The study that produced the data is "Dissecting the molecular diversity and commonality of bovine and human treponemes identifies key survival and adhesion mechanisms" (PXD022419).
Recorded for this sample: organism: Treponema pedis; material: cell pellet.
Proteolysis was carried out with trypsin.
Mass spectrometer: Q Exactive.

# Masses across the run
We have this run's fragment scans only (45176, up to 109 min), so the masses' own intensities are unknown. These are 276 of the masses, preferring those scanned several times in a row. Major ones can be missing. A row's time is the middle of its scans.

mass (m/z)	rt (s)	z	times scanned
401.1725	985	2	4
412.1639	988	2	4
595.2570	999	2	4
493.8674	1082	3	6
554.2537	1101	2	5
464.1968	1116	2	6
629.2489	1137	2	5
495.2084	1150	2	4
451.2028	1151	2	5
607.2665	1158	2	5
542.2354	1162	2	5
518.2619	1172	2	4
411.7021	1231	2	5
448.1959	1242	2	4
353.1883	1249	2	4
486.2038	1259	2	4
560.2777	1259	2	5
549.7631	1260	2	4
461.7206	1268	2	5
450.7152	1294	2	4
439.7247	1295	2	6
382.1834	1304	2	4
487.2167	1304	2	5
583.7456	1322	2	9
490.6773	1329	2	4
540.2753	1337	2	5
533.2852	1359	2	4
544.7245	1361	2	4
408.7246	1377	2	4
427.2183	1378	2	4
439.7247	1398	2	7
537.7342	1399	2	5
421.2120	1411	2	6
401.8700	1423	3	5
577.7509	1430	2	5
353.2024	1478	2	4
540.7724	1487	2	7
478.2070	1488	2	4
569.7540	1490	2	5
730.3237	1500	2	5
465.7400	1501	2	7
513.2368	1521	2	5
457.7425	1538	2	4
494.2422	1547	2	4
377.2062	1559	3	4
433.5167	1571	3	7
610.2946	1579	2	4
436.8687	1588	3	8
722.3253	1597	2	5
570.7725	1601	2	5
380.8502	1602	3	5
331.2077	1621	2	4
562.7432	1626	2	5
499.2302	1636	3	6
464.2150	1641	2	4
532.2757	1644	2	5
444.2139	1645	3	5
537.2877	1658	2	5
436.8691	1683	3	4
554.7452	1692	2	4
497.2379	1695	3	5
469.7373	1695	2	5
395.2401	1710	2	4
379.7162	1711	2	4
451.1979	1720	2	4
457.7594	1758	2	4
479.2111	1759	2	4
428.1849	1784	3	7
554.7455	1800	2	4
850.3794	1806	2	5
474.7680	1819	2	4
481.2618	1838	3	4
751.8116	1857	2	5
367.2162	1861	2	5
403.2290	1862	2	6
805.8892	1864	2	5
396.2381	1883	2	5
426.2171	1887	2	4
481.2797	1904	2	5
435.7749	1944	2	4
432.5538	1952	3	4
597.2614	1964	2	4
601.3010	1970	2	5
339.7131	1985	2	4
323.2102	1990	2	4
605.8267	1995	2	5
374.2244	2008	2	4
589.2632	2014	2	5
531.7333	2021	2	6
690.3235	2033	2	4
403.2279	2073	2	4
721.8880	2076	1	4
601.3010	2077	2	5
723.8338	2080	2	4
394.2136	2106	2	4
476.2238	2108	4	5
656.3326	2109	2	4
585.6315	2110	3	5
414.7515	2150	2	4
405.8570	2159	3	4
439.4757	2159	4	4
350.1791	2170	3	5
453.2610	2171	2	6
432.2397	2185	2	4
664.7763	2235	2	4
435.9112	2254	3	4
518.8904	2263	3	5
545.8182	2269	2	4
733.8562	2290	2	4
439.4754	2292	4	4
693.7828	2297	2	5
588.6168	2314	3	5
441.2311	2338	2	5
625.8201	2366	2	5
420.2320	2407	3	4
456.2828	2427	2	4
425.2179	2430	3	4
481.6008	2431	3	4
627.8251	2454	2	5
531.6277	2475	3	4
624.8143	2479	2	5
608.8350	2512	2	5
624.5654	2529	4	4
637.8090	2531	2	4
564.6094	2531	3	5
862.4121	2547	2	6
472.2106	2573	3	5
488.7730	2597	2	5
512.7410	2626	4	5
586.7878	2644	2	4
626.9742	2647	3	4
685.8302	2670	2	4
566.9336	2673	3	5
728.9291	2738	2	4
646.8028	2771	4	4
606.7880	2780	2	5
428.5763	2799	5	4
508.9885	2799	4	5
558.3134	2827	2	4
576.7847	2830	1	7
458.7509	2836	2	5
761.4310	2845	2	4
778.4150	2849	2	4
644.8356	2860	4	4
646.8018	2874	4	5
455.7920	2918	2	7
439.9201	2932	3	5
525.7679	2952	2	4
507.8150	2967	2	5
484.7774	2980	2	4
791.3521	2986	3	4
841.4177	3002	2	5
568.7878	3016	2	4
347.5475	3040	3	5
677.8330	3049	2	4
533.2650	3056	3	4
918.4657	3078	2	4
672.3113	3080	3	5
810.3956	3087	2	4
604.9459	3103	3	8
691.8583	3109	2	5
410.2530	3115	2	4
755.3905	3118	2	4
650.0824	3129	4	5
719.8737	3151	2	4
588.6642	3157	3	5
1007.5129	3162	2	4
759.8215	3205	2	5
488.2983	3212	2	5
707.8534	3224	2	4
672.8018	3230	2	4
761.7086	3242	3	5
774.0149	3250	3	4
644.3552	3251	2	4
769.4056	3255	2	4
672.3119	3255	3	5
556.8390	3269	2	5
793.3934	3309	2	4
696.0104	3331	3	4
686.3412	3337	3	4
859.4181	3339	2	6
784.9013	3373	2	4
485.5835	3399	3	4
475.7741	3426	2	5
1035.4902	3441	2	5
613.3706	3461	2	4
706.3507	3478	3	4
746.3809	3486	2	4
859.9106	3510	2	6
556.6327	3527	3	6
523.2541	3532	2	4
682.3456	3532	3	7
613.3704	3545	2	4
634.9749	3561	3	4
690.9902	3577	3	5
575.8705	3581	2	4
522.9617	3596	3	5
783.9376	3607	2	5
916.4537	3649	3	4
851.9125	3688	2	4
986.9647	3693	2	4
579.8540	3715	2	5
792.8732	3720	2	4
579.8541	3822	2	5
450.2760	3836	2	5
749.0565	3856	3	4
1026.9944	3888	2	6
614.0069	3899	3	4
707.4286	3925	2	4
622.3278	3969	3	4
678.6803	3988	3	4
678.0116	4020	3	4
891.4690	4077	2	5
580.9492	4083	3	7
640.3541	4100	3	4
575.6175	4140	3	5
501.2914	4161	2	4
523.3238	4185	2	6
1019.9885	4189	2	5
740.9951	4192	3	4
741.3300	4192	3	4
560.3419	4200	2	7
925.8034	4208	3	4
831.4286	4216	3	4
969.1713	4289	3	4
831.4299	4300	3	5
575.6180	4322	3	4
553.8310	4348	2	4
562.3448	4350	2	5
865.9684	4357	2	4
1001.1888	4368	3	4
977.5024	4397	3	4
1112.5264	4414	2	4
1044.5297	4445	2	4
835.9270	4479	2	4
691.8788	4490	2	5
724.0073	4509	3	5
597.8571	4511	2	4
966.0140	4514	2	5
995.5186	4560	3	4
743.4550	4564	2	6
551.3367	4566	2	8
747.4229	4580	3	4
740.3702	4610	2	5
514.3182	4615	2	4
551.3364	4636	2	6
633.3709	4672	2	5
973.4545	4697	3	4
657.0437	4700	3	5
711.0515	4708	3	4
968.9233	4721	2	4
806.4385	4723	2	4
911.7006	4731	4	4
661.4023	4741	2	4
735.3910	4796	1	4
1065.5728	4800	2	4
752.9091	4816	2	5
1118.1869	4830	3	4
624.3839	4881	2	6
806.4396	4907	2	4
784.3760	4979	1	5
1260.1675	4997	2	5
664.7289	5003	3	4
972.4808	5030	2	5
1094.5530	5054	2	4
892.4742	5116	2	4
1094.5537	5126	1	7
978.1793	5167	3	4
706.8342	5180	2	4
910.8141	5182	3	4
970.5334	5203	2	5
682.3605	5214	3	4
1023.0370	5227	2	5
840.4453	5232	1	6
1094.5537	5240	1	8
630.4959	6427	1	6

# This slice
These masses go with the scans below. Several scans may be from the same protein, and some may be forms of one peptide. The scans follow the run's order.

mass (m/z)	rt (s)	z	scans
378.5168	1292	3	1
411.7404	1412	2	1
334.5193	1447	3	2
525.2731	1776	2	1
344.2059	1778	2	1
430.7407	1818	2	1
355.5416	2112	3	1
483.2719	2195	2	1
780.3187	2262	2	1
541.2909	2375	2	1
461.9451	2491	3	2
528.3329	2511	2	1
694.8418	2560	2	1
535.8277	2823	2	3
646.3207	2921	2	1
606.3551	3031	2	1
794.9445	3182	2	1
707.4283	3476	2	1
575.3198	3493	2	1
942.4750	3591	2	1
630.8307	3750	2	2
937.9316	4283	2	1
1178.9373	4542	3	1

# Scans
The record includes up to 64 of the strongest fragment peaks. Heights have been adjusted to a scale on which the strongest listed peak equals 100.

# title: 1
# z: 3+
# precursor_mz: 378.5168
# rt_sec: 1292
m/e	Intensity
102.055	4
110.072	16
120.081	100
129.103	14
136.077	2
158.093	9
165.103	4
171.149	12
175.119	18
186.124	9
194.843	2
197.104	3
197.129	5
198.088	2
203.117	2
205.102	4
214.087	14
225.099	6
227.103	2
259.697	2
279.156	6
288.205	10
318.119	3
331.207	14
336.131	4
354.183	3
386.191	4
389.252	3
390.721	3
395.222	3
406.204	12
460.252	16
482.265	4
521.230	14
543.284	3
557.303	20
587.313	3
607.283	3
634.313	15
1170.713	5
Candidate: FQSHIDGSSR
How sure: highly likely
Fragment matches: 175.119 (y1) | 406.204 (y4) | 521.230 (y5) | 634.313 (y6) | 386.191 (y7++) | 158.093 (y1-NH3) | 197.104 (internal SH-CO) | 225.099 (internal SH) | 110.072 (immonium H) | 120.081 (immonium F)

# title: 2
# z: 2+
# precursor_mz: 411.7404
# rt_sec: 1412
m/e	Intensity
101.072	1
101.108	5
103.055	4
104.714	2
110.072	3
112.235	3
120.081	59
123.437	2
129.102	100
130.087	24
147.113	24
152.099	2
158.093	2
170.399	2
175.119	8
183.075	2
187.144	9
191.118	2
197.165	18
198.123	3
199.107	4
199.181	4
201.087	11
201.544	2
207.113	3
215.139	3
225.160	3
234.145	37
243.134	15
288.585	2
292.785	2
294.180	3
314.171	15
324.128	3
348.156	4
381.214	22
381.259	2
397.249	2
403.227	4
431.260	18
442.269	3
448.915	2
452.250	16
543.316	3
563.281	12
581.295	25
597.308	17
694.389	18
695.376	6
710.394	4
Candidate: KIEAFSK
How sure: almost certain
Fragment matches: 147.113 (y1) | 234.145 (y2) | 381.214 (y3) | 452.250 (y4) | 581.295 (y5) | 442.269 (b4) | 129.102 (y1-H2O) | 130.087 (y1-NH3) | 563.281 (y5-H2O) | 225.160 (b2-NH3) | 101.108 (a1) | 403.227 (parent-NH3++) | 183.075 (internal EA-H2O) | 201.087 (internal EA) | 215.139 (internal IE-CO) | 243.134 (internal IE) | 314.171 (internal IEA) | 348.156 (internal EAF) | 120.081 (immonium F)

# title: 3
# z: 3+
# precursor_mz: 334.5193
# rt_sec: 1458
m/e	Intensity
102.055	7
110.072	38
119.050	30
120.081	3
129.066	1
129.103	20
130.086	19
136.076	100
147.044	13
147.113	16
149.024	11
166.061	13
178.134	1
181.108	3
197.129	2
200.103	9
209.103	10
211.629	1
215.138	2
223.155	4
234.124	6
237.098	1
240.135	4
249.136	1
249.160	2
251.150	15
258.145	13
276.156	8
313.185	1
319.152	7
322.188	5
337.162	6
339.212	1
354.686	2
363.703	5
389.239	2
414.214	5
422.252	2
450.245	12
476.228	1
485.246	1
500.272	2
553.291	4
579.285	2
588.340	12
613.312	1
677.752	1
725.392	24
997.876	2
Candidate: QAIERAGEK
How sure: about even
Fragment matches: 147.113 (y1) | 276.156 (y2) | 200.103 (b2) | 313.185 (b3) | 363.703 (b7++) | 129.103 (y1-H2O) | 130.086 (y1-NH3) | 258.145 (y2-H2O) | 102.055 (immonium E)

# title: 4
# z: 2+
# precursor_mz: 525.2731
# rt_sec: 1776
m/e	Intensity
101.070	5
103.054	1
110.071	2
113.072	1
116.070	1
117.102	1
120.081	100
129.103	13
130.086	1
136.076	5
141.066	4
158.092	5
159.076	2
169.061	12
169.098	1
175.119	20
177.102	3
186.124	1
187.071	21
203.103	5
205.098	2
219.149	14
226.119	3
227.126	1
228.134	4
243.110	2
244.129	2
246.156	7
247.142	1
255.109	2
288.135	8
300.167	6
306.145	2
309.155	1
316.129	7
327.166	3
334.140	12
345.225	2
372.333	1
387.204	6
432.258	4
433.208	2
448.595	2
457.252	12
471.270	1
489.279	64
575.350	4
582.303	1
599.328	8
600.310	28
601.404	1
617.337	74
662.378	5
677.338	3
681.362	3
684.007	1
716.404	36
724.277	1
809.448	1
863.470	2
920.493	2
Candidate: EGFVQGSVAR
How sure: almost certain
Fragment matches: 175.119 (y1) | 246.156 (y2) | 345.225 (y3) | 432.258 (y4) | 489.279 (y5) | 617.337 (y6) | 716.404 (y7) | 863.470 (y8) | 920.493 (y9) | 187.071 (b2) | 334.140 (b3) | 433.208 (b4) | 158.092 (y1-NH3) | 471.270 (y5-H2O) | 599.328 (y6-H2O) | 600.310 (y6-NH3) | 300.167 (y6-H2O++) | 169.061 (b2-H2O) | 316.129 (b3-H2O) | 159.076 (a2) | 306.145 (a3) | 177.102 (internal GF-CO) | 205.098 (internal GF) | 219.149 (internal FV-CO) | 226.119 (internal GSV-H2O) | 228.134 (internal VQ) | 244.129 (internal GSV) | 247.142 (internal FV) | 101.070 (immonium Q) | 120.081 (immonium F)

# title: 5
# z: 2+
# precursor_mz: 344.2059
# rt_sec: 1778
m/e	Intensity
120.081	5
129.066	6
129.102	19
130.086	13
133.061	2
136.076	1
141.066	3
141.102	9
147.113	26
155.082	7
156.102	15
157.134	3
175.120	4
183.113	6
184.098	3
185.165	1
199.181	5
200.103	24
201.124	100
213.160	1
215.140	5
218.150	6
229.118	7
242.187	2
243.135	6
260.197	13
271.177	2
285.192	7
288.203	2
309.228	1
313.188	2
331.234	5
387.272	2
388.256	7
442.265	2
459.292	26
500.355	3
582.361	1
Candidate: DIAGALK
How sure: highly likely
Fragment matches: 147.113 (y1) | 260.197 (y2) | 331.234 (y3) | 388.256 (y4) | 459.292 (y5) | 229.118 (b2) | 129.102 (y1-H2O) | 130.086 (y1-NH3) | 242.187 (y2-H2O) | 442.265 (y5-NH3) | 201.124 (a2) | 129.066 (internal AG) | 200.103 (internal AGA) | 313.188 (internal IAGA)

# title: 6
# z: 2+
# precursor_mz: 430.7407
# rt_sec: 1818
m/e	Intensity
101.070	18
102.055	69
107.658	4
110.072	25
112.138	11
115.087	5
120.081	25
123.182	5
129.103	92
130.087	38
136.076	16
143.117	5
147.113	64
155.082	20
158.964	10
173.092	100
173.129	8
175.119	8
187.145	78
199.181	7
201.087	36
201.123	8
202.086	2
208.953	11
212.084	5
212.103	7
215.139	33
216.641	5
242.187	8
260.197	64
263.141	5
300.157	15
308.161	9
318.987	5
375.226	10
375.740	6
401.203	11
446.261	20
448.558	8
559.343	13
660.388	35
Candidate: AETLADLK
How sure: almost certain
Fragment matches: 147.113 (y1) | 260.197 (y2) | 375.226 (y3) | 446.261 (y4) | 559.343 (y5) | 660.388 (y6) | 201.087 (b2) | 129.103 (y1-H2O) | 130.087 (y1-NH3) | 242.187 (y2-H2O) | 173.092 (a2) | 187.145 (internal TL-CO) | 215.139 (internal TL) | 300.157 (internal LAD) | 401.203 (internal TLAD) | 102.055 (immonium E)

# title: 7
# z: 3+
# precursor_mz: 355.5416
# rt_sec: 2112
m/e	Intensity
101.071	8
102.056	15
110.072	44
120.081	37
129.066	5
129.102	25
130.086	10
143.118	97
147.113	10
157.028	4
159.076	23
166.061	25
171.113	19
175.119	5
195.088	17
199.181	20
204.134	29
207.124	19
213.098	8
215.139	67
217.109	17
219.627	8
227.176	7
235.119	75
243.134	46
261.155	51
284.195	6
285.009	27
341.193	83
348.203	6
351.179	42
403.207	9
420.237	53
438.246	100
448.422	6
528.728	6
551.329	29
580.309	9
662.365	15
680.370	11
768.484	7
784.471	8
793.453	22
Candidate: TGILELPHGK
How sure: almost certain
Fragment matches: 147.113 (y1) | 204.134 (y2) | 341.193 (y3) | 438.246 (y4) | 219.627 (y4++) | 551.329 (y5) | 680.370 (y6) | 793.453 (y7) | 159.076 (b2) | 129.102 (y1-H2O) | 130.086 (y1-NH3) | 420.237 (y4-H2O) | 662.365 (y6-H2O) | 284.195 (internal GIL) | 348.203 (internal LPH) | 102.056 (immonium E) | 110.072 (immonium H)

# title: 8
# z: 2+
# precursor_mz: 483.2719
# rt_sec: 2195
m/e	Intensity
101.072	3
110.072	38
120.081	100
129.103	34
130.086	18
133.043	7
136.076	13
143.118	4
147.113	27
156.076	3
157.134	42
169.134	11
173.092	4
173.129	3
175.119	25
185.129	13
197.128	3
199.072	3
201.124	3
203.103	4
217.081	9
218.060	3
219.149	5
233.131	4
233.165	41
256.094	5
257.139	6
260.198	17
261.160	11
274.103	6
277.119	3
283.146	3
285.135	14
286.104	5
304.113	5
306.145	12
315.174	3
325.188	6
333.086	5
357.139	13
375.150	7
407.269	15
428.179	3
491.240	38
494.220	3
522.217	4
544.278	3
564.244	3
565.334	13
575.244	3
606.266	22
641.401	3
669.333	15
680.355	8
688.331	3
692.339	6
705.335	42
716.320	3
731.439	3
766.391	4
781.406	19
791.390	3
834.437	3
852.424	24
Candidate: LATDSAFLK
How sure: almost certain
Fragment matches: 147.113 (y1) | 260.198 (y2) | 407.269 (y3) | 565.334 (y5) | 680.355 (y6) | 781.406 (y7) | 185.129 (b2) | 129.103 (y1-H2O) | 130.086 (y1-NH3) | 834.437 (y8-H2O) | 688.331 (b7-H2O) | 157.134 (a2) | 256.094 (internal DSA-H2O) | 274.103 (internal DSA) | 286.104 (internal TDS-H2O) | 304.113 (internal TDS) | 306.145 (internal SAF) | 375.150 (internal ATDS) | 120.081 (immonium F)

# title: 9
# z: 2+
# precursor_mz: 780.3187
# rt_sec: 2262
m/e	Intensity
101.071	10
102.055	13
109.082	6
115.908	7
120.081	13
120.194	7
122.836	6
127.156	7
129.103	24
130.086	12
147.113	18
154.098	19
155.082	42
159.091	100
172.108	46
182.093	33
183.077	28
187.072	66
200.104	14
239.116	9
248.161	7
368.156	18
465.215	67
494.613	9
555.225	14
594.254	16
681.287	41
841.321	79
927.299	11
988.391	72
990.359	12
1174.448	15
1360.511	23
Candidate: QAGEWFC[+57.0215]SEC[+57.0215]GTK
How sure: almost certain
Fragment matches: 147.113 (y1) | 248.161 (y2) | 465.215 (y4) | 594.254 (y5) | 681.287 (y6) | 841.321 (y7) | 988.391 (y8) | 1174.448 (y9) | 1360.511 (y11) | 200.104 (b2) | 129.103 (y1-H2O) | 130.086 (y1-NH3) | 182.093 (b2-H2O) | 183.077 (b2-NH3) | 239.116 (b3-H2O) | 368.156 (b4-H2O) | 555.225 (b5-NH3) | 101.071 (a1) | 172.108 (a2) | 187.072 (internal GE) | 102.055 (immonium E) | 120.081 (immonium F) | 159.091 (immonium W)

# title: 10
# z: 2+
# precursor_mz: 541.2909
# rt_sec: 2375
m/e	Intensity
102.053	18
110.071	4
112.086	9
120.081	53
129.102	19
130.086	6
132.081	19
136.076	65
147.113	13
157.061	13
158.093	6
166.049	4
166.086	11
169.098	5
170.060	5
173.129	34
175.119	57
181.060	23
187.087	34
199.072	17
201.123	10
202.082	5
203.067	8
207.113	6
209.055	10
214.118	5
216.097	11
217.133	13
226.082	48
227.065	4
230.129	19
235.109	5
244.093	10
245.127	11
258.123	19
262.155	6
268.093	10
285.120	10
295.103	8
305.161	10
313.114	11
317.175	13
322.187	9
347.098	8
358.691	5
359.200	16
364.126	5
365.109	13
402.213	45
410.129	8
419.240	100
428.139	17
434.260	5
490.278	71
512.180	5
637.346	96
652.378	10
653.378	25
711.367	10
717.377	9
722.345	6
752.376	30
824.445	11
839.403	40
Candidate: AWLYNTSVK
How sure: highly likely
Fragment matches: 147.113 (y1) | 434.260 (y4) | 711.367 (y6) | 824.445 (y7) | 258.123 (b2) | 129.102 (y1-H2O) | 130.086 (y1-NH3) | 230.129 (a2) | 136.076 (immonium Y)

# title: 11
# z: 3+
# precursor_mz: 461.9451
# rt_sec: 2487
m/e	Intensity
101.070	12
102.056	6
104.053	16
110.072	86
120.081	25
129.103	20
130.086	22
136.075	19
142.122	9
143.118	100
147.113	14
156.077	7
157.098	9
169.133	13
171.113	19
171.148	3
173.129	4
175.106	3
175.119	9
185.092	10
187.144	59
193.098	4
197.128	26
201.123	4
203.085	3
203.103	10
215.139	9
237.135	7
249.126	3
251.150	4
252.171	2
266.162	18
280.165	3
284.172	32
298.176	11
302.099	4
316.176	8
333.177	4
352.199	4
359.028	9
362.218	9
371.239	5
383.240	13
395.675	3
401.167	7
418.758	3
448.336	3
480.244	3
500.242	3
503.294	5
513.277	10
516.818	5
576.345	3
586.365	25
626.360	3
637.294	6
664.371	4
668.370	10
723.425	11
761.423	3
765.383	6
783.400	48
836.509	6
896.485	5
Candidate: TLHPVIHGGILAR
How sure: almost certain
Fragment matches: 175.119 (y1) | 586.365 (y6) | 723.425 (y7) | 362.218 (y7++) | 836.509 (y8) | 418.758 (y8++) | 516.818 (y10++) | 215.139 (b2) | 352.199 (b3) | 197.128 (b2-H2O) | 187.144 (a2) | 110.072 (immonium H)

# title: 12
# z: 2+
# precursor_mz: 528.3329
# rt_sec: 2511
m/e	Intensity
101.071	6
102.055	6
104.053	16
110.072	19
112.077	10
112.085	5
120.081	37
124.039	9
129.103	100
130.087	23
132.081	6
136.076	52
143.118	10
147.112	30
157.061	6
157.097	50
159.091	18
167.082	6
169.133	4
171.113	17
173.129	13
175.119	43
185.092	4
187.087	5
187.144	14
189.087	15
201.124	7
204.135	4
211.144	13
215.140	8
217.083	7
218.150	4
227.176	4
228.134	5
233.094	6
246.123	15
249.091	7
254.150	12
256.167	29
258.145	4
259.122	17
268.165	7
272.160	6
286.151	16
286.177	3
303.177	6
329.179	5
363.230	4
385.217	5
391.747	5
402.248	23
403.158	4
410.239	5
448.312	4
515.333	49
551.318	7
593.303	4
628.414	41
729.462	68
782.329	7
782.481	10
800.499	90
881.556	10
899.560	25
Candidate: GVVATIIVQR
How sure: almost certain
Fragment matches: 175.119 (y1) | 303.177 (y2) | 402.248 (y3) | 515.333 (y4) | 628.414 (y5) | 729.462 (y6) | 800.499 (y7) | 899.560 (y8) | 157.097 (b2) | 256.167 (b3) | 881.556 (b9) | 286.151 (y2-NH3) | 385.217 (y3-NH3) | 782.481 (y7-H2O) | 391.747 (y7-H2O++) | 410.239 (b5-H2O) | 129.103 (a2) | 143.118 (internal VA-CO) | 171.113 (internal VA) | 187.144 (internal TI-CO) | 215.140 (internal TI) | 227.176 (internal II) | 228.134 (internal VQ) | 254.150 (internal VAT-H2O) | 268.165 (internal ATI-H2O) | 272.160 (internal VAT) | 286.177 (internal ATI) | 101.071 (immonium Q)

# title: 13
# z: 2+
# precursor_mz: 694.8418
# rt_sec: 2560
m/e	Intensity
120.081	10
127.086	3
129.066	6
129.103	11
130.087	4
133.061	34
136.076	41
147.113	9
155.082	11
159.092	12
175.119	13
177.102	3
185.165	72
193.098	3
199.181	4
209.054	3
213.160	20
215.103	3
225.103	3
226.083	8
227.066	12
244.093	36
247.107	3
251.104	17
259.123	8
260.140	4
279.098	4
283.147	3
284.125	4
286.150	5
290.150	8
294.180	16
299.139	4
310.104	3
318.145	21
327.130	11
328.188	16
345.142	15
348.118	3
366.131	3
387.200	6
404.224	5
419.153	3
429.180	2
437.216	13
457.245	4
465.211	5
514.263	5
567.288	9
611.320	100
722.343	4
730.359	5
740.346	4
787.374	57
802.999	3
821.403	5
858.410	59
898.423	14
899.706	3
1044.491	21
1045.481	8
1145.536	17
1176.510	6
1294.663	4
Candidate: IVDYSAEPGYFK
How sure: almost certain
Fragment matches: 147.113 (y1) | 294.180 (y2) | 457.245 (y3) | 514.263 (y4) | 611.320 (y5) | 898.423 (y8) | 1176.510 (y10) | 213.160 (b2) | 328.188 (b3) | 129.103 (y1-H2O) | 130.087 (y1-NH3) | 722.343 (y6-H2O) | 185.165 (a2) | 284.125 (internal EPG) | 318.145 (internal PGY) | 348.118 (internal DYS-H2O) | 366.131 (internal DYS) | 465.211 (internal PGYF) | 120.081 (immonium F) | 136.076 (immonium Y)
Further peaks fit a co-eluting peptide: DQTWAGYYTQR [z=2] - 175.119 (y1) | 244.093 (b2) | 345.142 (b3) | 404.224 (y3) | 567.288 (y4) | 787.374 (y6) | 858.410 (y7) | 1044.491 (y8) | 1145.536 (y9)

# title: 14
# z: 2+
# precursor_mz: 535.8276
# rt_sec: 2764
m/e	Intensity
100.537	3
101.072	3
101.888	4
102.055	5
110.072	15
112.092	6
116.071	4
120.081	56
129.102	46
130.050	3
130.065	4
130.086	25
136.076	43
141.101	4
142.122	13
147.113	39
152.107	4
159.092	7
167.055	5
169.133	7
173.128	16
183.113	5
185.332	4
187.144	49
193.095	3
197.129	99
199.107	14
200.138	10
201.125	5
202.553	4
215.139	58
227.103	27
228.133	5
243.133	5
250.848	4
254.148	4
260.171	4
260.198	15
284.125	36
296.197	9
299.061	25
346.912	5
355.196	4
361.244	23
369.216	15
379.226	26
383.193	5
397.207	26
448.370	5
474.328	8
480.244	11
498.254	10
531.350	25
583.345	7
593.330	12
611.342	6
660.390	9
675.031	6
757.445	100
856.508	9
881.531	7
Candidate: ITVPEGLTLK
How sure: almost certain
Fragment matches: 147.113 (y1) | 260.198 (y2) | 361.244 (y3) | 474.328 (y4) | 531.350 (y5) | 660.390 (y6) | 757.445 (y7) | 379.226 (y7++) | 856.508 (y8) | 215.139 (b2) | 129.102 (y1-H2O) | 130.086 (y1-NH3) | 197.129 (b2-H2O) | 296.197 (b3-H2O) | 187.144 (a2) | 173.128 (internal TV-CO) | 183.113 (internal TV-H2O) | 199.107 (internal PE-CO) | 201.125 (internal TV) | 227.103 (internal PE) | 284.125 (internal PEG) | 383.193 (internal VPEG) | 397.207 (internal PEGL) | 498.254 (internal PEGLT) | 611.342 (internal PEGLTL) | 102.055 (immonium E)

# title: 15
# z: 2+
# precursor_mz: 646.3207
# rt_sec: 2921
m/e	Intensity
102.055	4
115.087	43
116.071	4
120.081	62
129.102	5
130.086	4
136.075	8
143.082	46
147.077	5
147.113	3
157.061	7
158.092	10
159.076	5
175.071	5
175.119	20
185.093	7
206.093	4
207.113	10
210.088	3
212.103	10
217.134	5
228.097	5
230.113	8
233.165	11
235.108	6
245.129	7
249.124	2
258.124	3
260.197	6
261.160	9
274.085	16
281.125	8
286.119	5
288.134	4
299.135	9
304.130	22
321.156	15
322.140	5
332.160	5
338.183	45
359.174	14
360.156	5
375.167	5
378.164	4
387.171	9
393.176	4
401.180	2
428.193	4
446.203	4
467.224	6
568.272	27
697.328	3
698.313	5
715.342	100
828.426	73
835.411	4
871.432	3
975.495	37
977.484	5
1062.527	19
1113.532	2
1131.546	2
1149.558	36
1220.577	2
Candidate: AASSFIFTEYR
How sure: almost certain
Fragment matches: 175.119 (y1) | 338.183 (y2) | 467.224 (y3) | 568.272 (y4) | 715.342 (y5) | 828.426 (y6) | 975.495 (y7) | 1062.527 (y8) | 1149.558 (y9) | 143.082 (b2) | 230.113 (b3) | 158.092 (y1-NH3) | 321.156 (y2-NH3) | 697.328 (y5-H2O) | 698.313 (y5-NH3) | 1131.546 (y9-H2O) | 212.103 (b3-H2O) | 299.135 (b4-H2O) | 446.203 (b5-H2O) | 115.087 (a2) | 147.077 (internal SS-CO) | 157.061 (internal SS-H2O) | 159.076 (internal AS) | 175.071 (internal SS) | 207.113 (internal SF-CO) | 233.165 (internal FI-CO) | 235.108 (internal SF) | 249.124 (internal FT) | 261.160 (internal FI) | 304.130 (internal SSF-H2O) | 322.140 (internal SSF) | 360.156 (internal FTE-H2O) | 378.164 (internal FTE) | 393.176 (internal ASSF) | 102.055 (immonium E) | 120.081 (immonium F) | 136.075 (immonium Y)

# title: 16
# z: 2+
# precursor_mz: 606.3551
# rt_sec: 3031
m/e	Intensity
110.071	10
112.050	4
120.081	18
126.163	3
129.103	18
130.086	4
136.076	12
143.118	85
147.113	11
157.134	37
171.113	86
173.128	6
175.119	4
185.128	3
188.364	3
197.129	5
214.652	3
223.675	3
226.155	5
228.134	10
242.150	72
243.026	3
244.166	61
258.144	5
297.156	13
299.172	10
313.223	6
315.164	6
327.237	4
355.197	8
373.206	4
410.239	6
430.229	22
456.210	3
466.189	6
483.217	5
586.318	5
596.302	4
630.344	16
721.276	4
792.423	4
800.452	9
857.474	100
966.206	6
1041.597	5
Candidate: GIAIGGLSIGEPK
How sure: almost certain
Fragment matches: 147.113 (y1) | 244.166 (y2) | 373.206 (y3) | 430.229 (y4) | 630.344 (y6) | 800.452 (y8) | 857.474 (y9) | 1041.597 (y11) | 171.113 (b2) | 242.150 (b3) | 129.103 (y1-H2O) | 130.086 (y1-NH3) | 226.155 (y2-H2O) | 355.197 (y3-H2O) | 143.118 (a2) | 157.134 (internal IA-CO) | 185.128 (internal IA) | 228.134 (internal IGG) | 258.144 (internal GLS) | 299.172 (internal AIGG) | 315.164 (internal GGLS)

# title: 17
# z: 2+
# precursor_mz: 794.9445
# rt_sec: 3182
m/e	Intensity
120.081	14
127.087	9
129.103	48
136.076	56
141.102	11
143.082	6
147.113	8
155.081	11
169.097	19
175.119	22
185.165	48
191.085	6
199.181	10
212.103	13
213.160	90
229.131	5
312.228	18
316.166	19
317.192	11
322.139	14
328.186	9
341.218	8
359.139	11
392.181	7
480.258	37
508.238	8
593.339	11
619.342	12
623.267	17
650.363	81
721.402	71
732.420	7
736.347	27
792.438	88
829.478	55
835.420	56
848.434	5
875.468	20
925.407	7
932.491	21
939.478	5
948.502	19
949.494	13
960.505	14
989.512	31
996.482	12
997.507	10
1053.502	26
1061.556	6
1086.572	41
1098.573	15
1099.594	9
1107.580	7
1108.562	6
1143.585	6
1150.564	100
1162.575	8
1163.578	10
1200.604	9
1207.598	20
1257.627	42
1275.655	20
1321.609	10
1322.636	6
Candidate: VLTPAFMPVGTAASVK
How sure: highly likely
Fragment matches: 147.113 (y1) | 732.420 (y8) | 829.478 (y9) | 960.505 (y10) | 1107.580 (y11) | 1275.655 (y13) | 213.160 (b2) | 129.103 (y1-H2O) | 185.165 (a2) | 120.081 (immonium F)
Further peaks fit a co-eluting peptide: SEKYDLVIIGGGPGGM[+15.9949]AAGIYAAR [z=3] - 175.119 (y1) | 317.192 (y3) | 508.238 (b4) | 593.339 (y5) | 623.267 (b5) | 650.363 (y6) | 736.347 (b6) | 835.420 (b7) | 948.502 (b8) | 996.482 (y10) | 1053.502 (y11) | 1150.564 (y12)

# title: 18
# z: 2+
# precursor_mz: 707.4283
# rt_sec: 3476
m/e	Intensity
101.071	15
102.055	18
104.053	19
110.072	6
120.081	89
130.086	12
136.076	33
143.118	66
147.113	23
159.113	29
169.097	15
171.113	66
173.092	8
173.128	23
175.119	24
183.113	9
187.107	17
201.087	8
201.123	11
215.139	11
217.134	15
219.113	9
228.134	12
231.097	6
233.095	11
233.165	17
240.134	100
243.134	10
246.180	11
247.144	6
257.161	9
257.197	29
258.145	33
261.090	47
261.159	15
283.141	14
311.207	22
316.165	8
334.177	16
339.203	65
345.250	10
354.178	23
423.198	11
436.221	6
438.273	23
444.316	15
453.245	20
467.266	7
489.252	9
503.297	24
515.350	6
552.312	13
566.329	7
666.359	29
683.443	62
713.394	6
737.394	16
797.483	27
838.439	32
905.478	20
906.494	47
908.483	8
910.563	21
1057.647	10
Candidate: AVSVFLNPAAVVVK
How sure: almost certain
Fragment matches: 147.113 (y1) | 246.180 (y2) | 345.250 (y3) | 444.316 (y4) | 515.350 (y5) | 683.443 (y7) | 797.483 (y8) | 910.563 (y9) | 1057.647 (y10) | 171.113 (b2) | 258.145 (b3) | 130.086 (y1-NH3) | 240.134 (b3-H2O) | 339.203 (b4-H2O) | 713.394 (b7-H2O) | 143.118 (a2) | 159.113 (internal VS-CO) | 169.097 (internal PA) | 187.107 (internal VS) | 228.134 (internal LN) | 233.165 (internal FL-CO) | 247.144 (internal VF) | 261.159 (internal FL) | 283.141 (internal NPA) | 316.165 (internal SVF-H2O) | 334.177 (internal SVF) | 354.178 (internal NPAA) | 438.273 (internal PAAVV) | 120.081 (immonium F)

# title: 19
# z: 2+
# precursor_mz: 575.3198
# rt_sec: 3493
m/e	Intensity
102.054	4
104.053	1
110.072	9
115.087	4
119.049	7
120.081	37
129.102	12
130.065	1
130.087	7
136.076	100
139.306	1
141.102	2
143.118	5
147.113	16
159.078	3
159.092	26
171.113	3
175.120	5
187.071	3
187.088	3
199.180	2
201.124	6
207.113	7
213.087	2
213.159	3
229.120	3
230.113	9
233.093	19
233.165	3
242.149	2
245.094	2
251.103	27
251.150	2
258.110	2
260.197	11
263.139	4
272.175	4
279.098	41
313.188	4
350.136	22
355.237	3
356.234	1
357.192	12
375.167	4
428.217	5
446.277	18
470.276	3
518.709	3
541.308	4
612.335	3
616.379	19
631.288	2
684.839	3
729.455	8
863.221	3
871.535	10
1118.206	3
Candidate: YDAAIGLWLK
How sure: almost certain
Fragment matches: 147.113 (y1) | 260.197 (y2) | 446.277 (y3) | 616.379 (y5) | 871.535 (y8) | 279.098 (b2) | 350.136 (b3) | 129.102 (y1-H2O) | 130.087 (y1-NH3) | 251.103 (a2) | 143.118 (internal IG-CO) | 159.078 (internal DA-CO) | 171.113 (internal IG) | 187.071 (internal DA) | 242.149 (internal AIG) | 258.110 (internal DAA) | 313.188 (internal AAIG) | 355.237 (internal AIGL) | 357.192 (internal GLW) | 470.276 (internal IGLW) | 136.076 (immonium Y) | 159.092 (immonium W)

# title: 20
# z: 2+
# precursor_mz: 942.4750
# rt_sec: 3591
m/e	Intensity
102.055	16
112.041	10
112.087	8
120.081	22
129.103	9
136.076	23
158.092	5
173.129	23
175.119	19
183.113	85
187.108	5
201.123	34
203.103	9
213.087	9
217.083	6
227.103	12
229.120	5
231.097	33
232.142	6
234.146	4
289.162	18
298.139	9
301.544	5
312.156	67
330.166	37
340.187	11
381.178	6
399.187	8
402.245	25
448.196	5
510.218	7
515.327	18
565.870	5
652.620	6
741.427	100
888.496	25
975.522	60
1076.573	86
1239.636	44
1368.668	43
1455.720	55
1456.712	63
Candidate: VTEVSEYTSFPEILGGR
How sure: almost certain
Fragment matches: 175.119 (y1) | 232.142 (y2) | 289.162 (y3) | 402.245 (y4) | 515.327 (y5) | 741.427 (y7) | 888.496 (y8) | 975.522 (y9) | 1076.573 (y10) | 1239.636 (y11) | 1368.668 (y12) | 1455.720 (y13) | 201.123 (b2) | 330.166 (b3) | 158.092 (y1-NH3) | 183.113 (b2-H2O) | 312.156 (b3-H2O) | 173.129 (a2) | 187.108 (internal VS) | 203.103 (internal TE-CO) | 213.087 (internal TE-H2O) | 217.083 (internal SE) | 227.103 (internal PE) | 229.120 (internal EV) | 231.097 (internal TE) | 340.187 (internal PEI) | 102.055 (immonium E) | 112.087 (immonium R-NH3) | 120.081 (immonium F) | 136.076 (immonium Y) | 1456.712 (y13 M+1)

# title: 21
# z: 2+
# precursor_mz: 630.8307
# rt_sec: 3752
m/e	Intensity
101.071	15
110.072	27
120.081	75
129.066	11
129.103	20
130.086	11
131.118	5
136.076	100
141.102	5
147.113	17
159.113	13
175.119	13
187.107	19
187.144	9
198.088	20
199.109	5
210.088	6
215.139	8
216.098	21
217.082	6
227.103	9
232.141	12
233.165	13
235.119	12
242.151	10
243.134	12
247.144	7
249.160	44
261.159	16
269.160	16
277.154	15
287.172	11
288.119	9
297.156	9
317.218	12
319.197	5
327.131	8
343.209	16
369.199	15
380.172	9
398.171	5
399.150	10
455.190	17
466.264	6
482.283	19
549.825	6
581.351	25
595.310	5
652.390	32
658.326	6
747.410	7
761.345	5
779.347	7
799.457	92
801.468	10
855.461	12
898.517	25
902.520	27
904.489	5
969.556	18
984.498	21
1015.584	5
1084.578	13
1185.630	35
Candidate: YLEFLEFTAK
How sure: almost certain
Fragment matches: 147.113 (y1) | 319.197 (y3) | 466.264 (y4) | 595.310 (y5) | 855.461 (y7) | 984.498 (y8) | 277.154 (b2) | 129.103 (y1-H2O) | 130.086 (y1-NH3) | 249.160 (a2) | 120.081 (immonium F) | 136.076 (immonium Y)
Further peaks fit a co-eluting peptide: AGSVFLQTDAVFAVLHGR [z=3] - 129.066 (b2) | 175.119 (y1) | 216.098 (b3) | 232.141 (y2) | 369.199 (y3) | 482.283 (y4) | 581.351 (y5) | 652.390 (y6) | 799.457 (y7) | 969.556 (y9) | 1185.630 (y11)

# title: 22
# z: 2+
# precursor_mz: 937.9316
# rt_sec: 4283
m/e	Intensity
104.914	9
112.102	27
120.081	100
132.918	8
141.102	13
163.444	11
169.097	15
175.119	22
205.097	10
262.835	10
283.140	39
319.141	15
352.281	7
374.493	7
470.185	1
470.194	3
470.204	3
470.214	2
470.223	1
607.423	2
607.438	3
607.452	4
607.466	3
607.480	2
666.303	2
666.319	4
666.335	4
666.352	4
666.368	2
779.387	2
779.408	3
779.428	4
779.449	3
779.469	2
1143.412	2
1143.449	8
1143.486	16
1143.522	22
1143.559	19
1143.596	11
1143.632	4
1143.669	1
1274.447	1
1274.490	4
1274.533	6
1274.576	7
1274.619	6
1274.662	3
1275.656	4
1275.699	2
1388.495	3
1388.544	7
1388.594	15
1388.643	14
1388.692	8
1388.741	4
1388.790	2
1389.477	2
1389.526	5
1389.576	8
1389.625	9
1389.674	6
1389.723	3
Candidate: FGNPANMGFC[+57.0215]IAC[+57.0215]FLR
How sure: almost certain
Fragment matches: 175.119 (y1) | 666.335 (y5) | 779.428 (y6) | 1143.559 (y9) | 1274.576 (y10) | 1388.643 (y11) | 205.097 (b2) | 319.141 (b3) | 470.204 (b5-NH3) | 283.140 (internal NPA) | 120.081 (immonium F)

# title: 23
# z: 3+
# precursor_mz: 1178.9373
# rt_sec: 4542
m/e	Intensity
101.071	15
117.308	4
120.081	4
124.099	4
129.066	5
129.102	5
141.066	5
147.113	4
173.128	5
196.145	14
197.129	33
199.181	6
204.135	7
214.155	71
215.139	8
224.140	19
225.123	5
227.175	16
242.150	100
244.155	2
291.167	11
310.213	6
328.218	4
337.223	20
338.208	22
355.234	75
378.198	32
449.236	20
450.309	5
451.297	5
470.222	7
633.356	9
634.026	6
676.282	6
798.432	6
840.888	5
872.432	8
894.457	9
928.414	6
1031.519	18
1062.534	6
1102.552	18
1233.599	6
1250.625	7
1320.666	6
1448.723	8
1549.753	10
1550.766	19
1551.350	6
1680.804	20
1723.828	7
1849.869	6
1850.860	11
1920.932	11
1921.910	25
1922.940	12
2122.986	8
Candidate: QLILTGEGNTDSAITVAGLMTGAAFAHNFALASSGK
How sure: highly likely
Fragment matches: 147.113 (y1) | 204.135 (y2) | 291.167 (y3) | 378.198 (y4) | 449.236 (y5) | 225.123 (y5++) | 633.356 (y7) | 894.457 (y9) | 1031.519 (y10) | 1102.552 (y11) | 1320.666 (y13) | 1448.723 (y15) | 1549.753 (y16) | 1680.804 (y17) | 242.150 (b2) | 355.234 (b3) | 129.102 (y1-H2O) | 224.140 (b2-H2O) | 337.223 (b3-H2O) | 338.208 (b3-NH3) | 450.309 (b4-H2O) | 451.297 (b4-NH3) | 101.071 (a1) | 214.155 (a2) | 129.066 (internal AG) | 197.129 (internal LT-H2O) | 199.181 (internal LI-CO) | 215.139 (internal LT) | 227.175 (internal LI) | 120.081 (immonium F)

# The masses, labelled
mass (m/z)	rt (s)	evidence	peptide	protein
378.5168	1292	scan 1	FQSHIDGSSR	tgt
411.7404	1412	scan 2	KIEAFSK	rplJ
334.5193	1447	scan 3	QAIERAGEK (uncertain)	purH, if the peptide is right
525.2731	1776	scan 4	EGFVQGSVAR	SPFH domain-containing protein (S6A2A9)
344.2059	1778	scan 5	DIAGALK	Uncharacterized protein (S5ZLG8)
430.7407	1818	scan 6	AETLADLK	tgt
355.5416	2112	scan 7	TGILELPHGK	tgt
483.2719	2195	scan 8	LATDSAFLK	mltG
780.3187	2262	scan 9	QAGEWFC[+57.0215]SEC[+57.0215]GTK	SPFH domain-containing protein (S6A2A9)
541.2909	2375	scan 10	AWLYNTSVK	purH
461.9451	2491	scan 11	TLHPVIHGGILAR	purH
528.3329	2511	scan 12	GVVATIIVQR	infB
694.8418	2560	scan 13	IVDYSAEPGYFK	SPFH domain-containing protein (S6A2A9)
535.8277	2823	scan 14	ITVPEGLTLK	mltG
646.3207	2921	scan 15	AASSFIFTEYR	rplJ
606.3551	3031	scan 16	GIAIGGLSIGEPK	tgt
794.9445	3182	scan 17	VLTPAFMPVGTAASVK	tgt
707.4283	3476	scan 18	AVSVFLNPAAVVVK	purH
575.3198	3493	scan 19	YDAAIGLWLK	purH
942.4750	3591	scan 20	VTEVSEYTSFPEILGGR	purH
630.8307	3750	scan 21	YLEFLEFTAK	tgt
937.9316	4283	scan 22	FGNPANMGFC[+57.0215]IAC[+57.0215]FLR	Uncharacterized protein (S5ZLG8)
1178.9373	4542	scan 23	QLILTGEGNTDSAITVAGLMTGAAFAHNFALASSGK	Uncharacterized protein (S5ZLG8)

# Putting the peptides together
- Scans 1, 6, 7, 16, 17 and 21: 6 peptides of Queuine tRNA-ribosyltransferase (tgt, S5ZUR0, Treponema pedis). These scans cover residues 21-46, 118-127, 160-167, 218-230 and 233-242 of its 376 residues.
- Scans 2 and 15: 2 peptides of Large ribosomal subunit protein uL10 (rplJ, A0AA87NLT9, Treponema medium). These scans cover residues 25-35 and 125-131 of its 177 residues.
- Scans 4, 9 and 13: 3 peptides of SPFH domain-containing protein (TPE_0013, S6A2A9, Treponema pedis). These scans cover residues 78-89, 281-290 and 345-357 of its 398 residues.
- Scans 5, 22 and 23: 3 peptides of Uncharacterized protein (TPE_0926, S5ZLG8, Treponema pedis). These scans cover residues 24-46 and 285-320 of its 349 residues.
- Scans 8 and 14: 2 peptides of Endolytic murein transglycosylase (mltG, S5ZUZ2, Treponema pedis). These scans cover residues 110-119 and 139-147 of its 342 residues.
- Scans 10, 11, 18, 19 and 20: 5 peptides of Bifunctional purine biosynthesis protein PurH (purH, S5ZNV0, Treponema pedis). These scans cover residues 45-61, 64-76, 180-189, 236-244 and 272-285 of its 535 residues. Scan 3 may belong here too.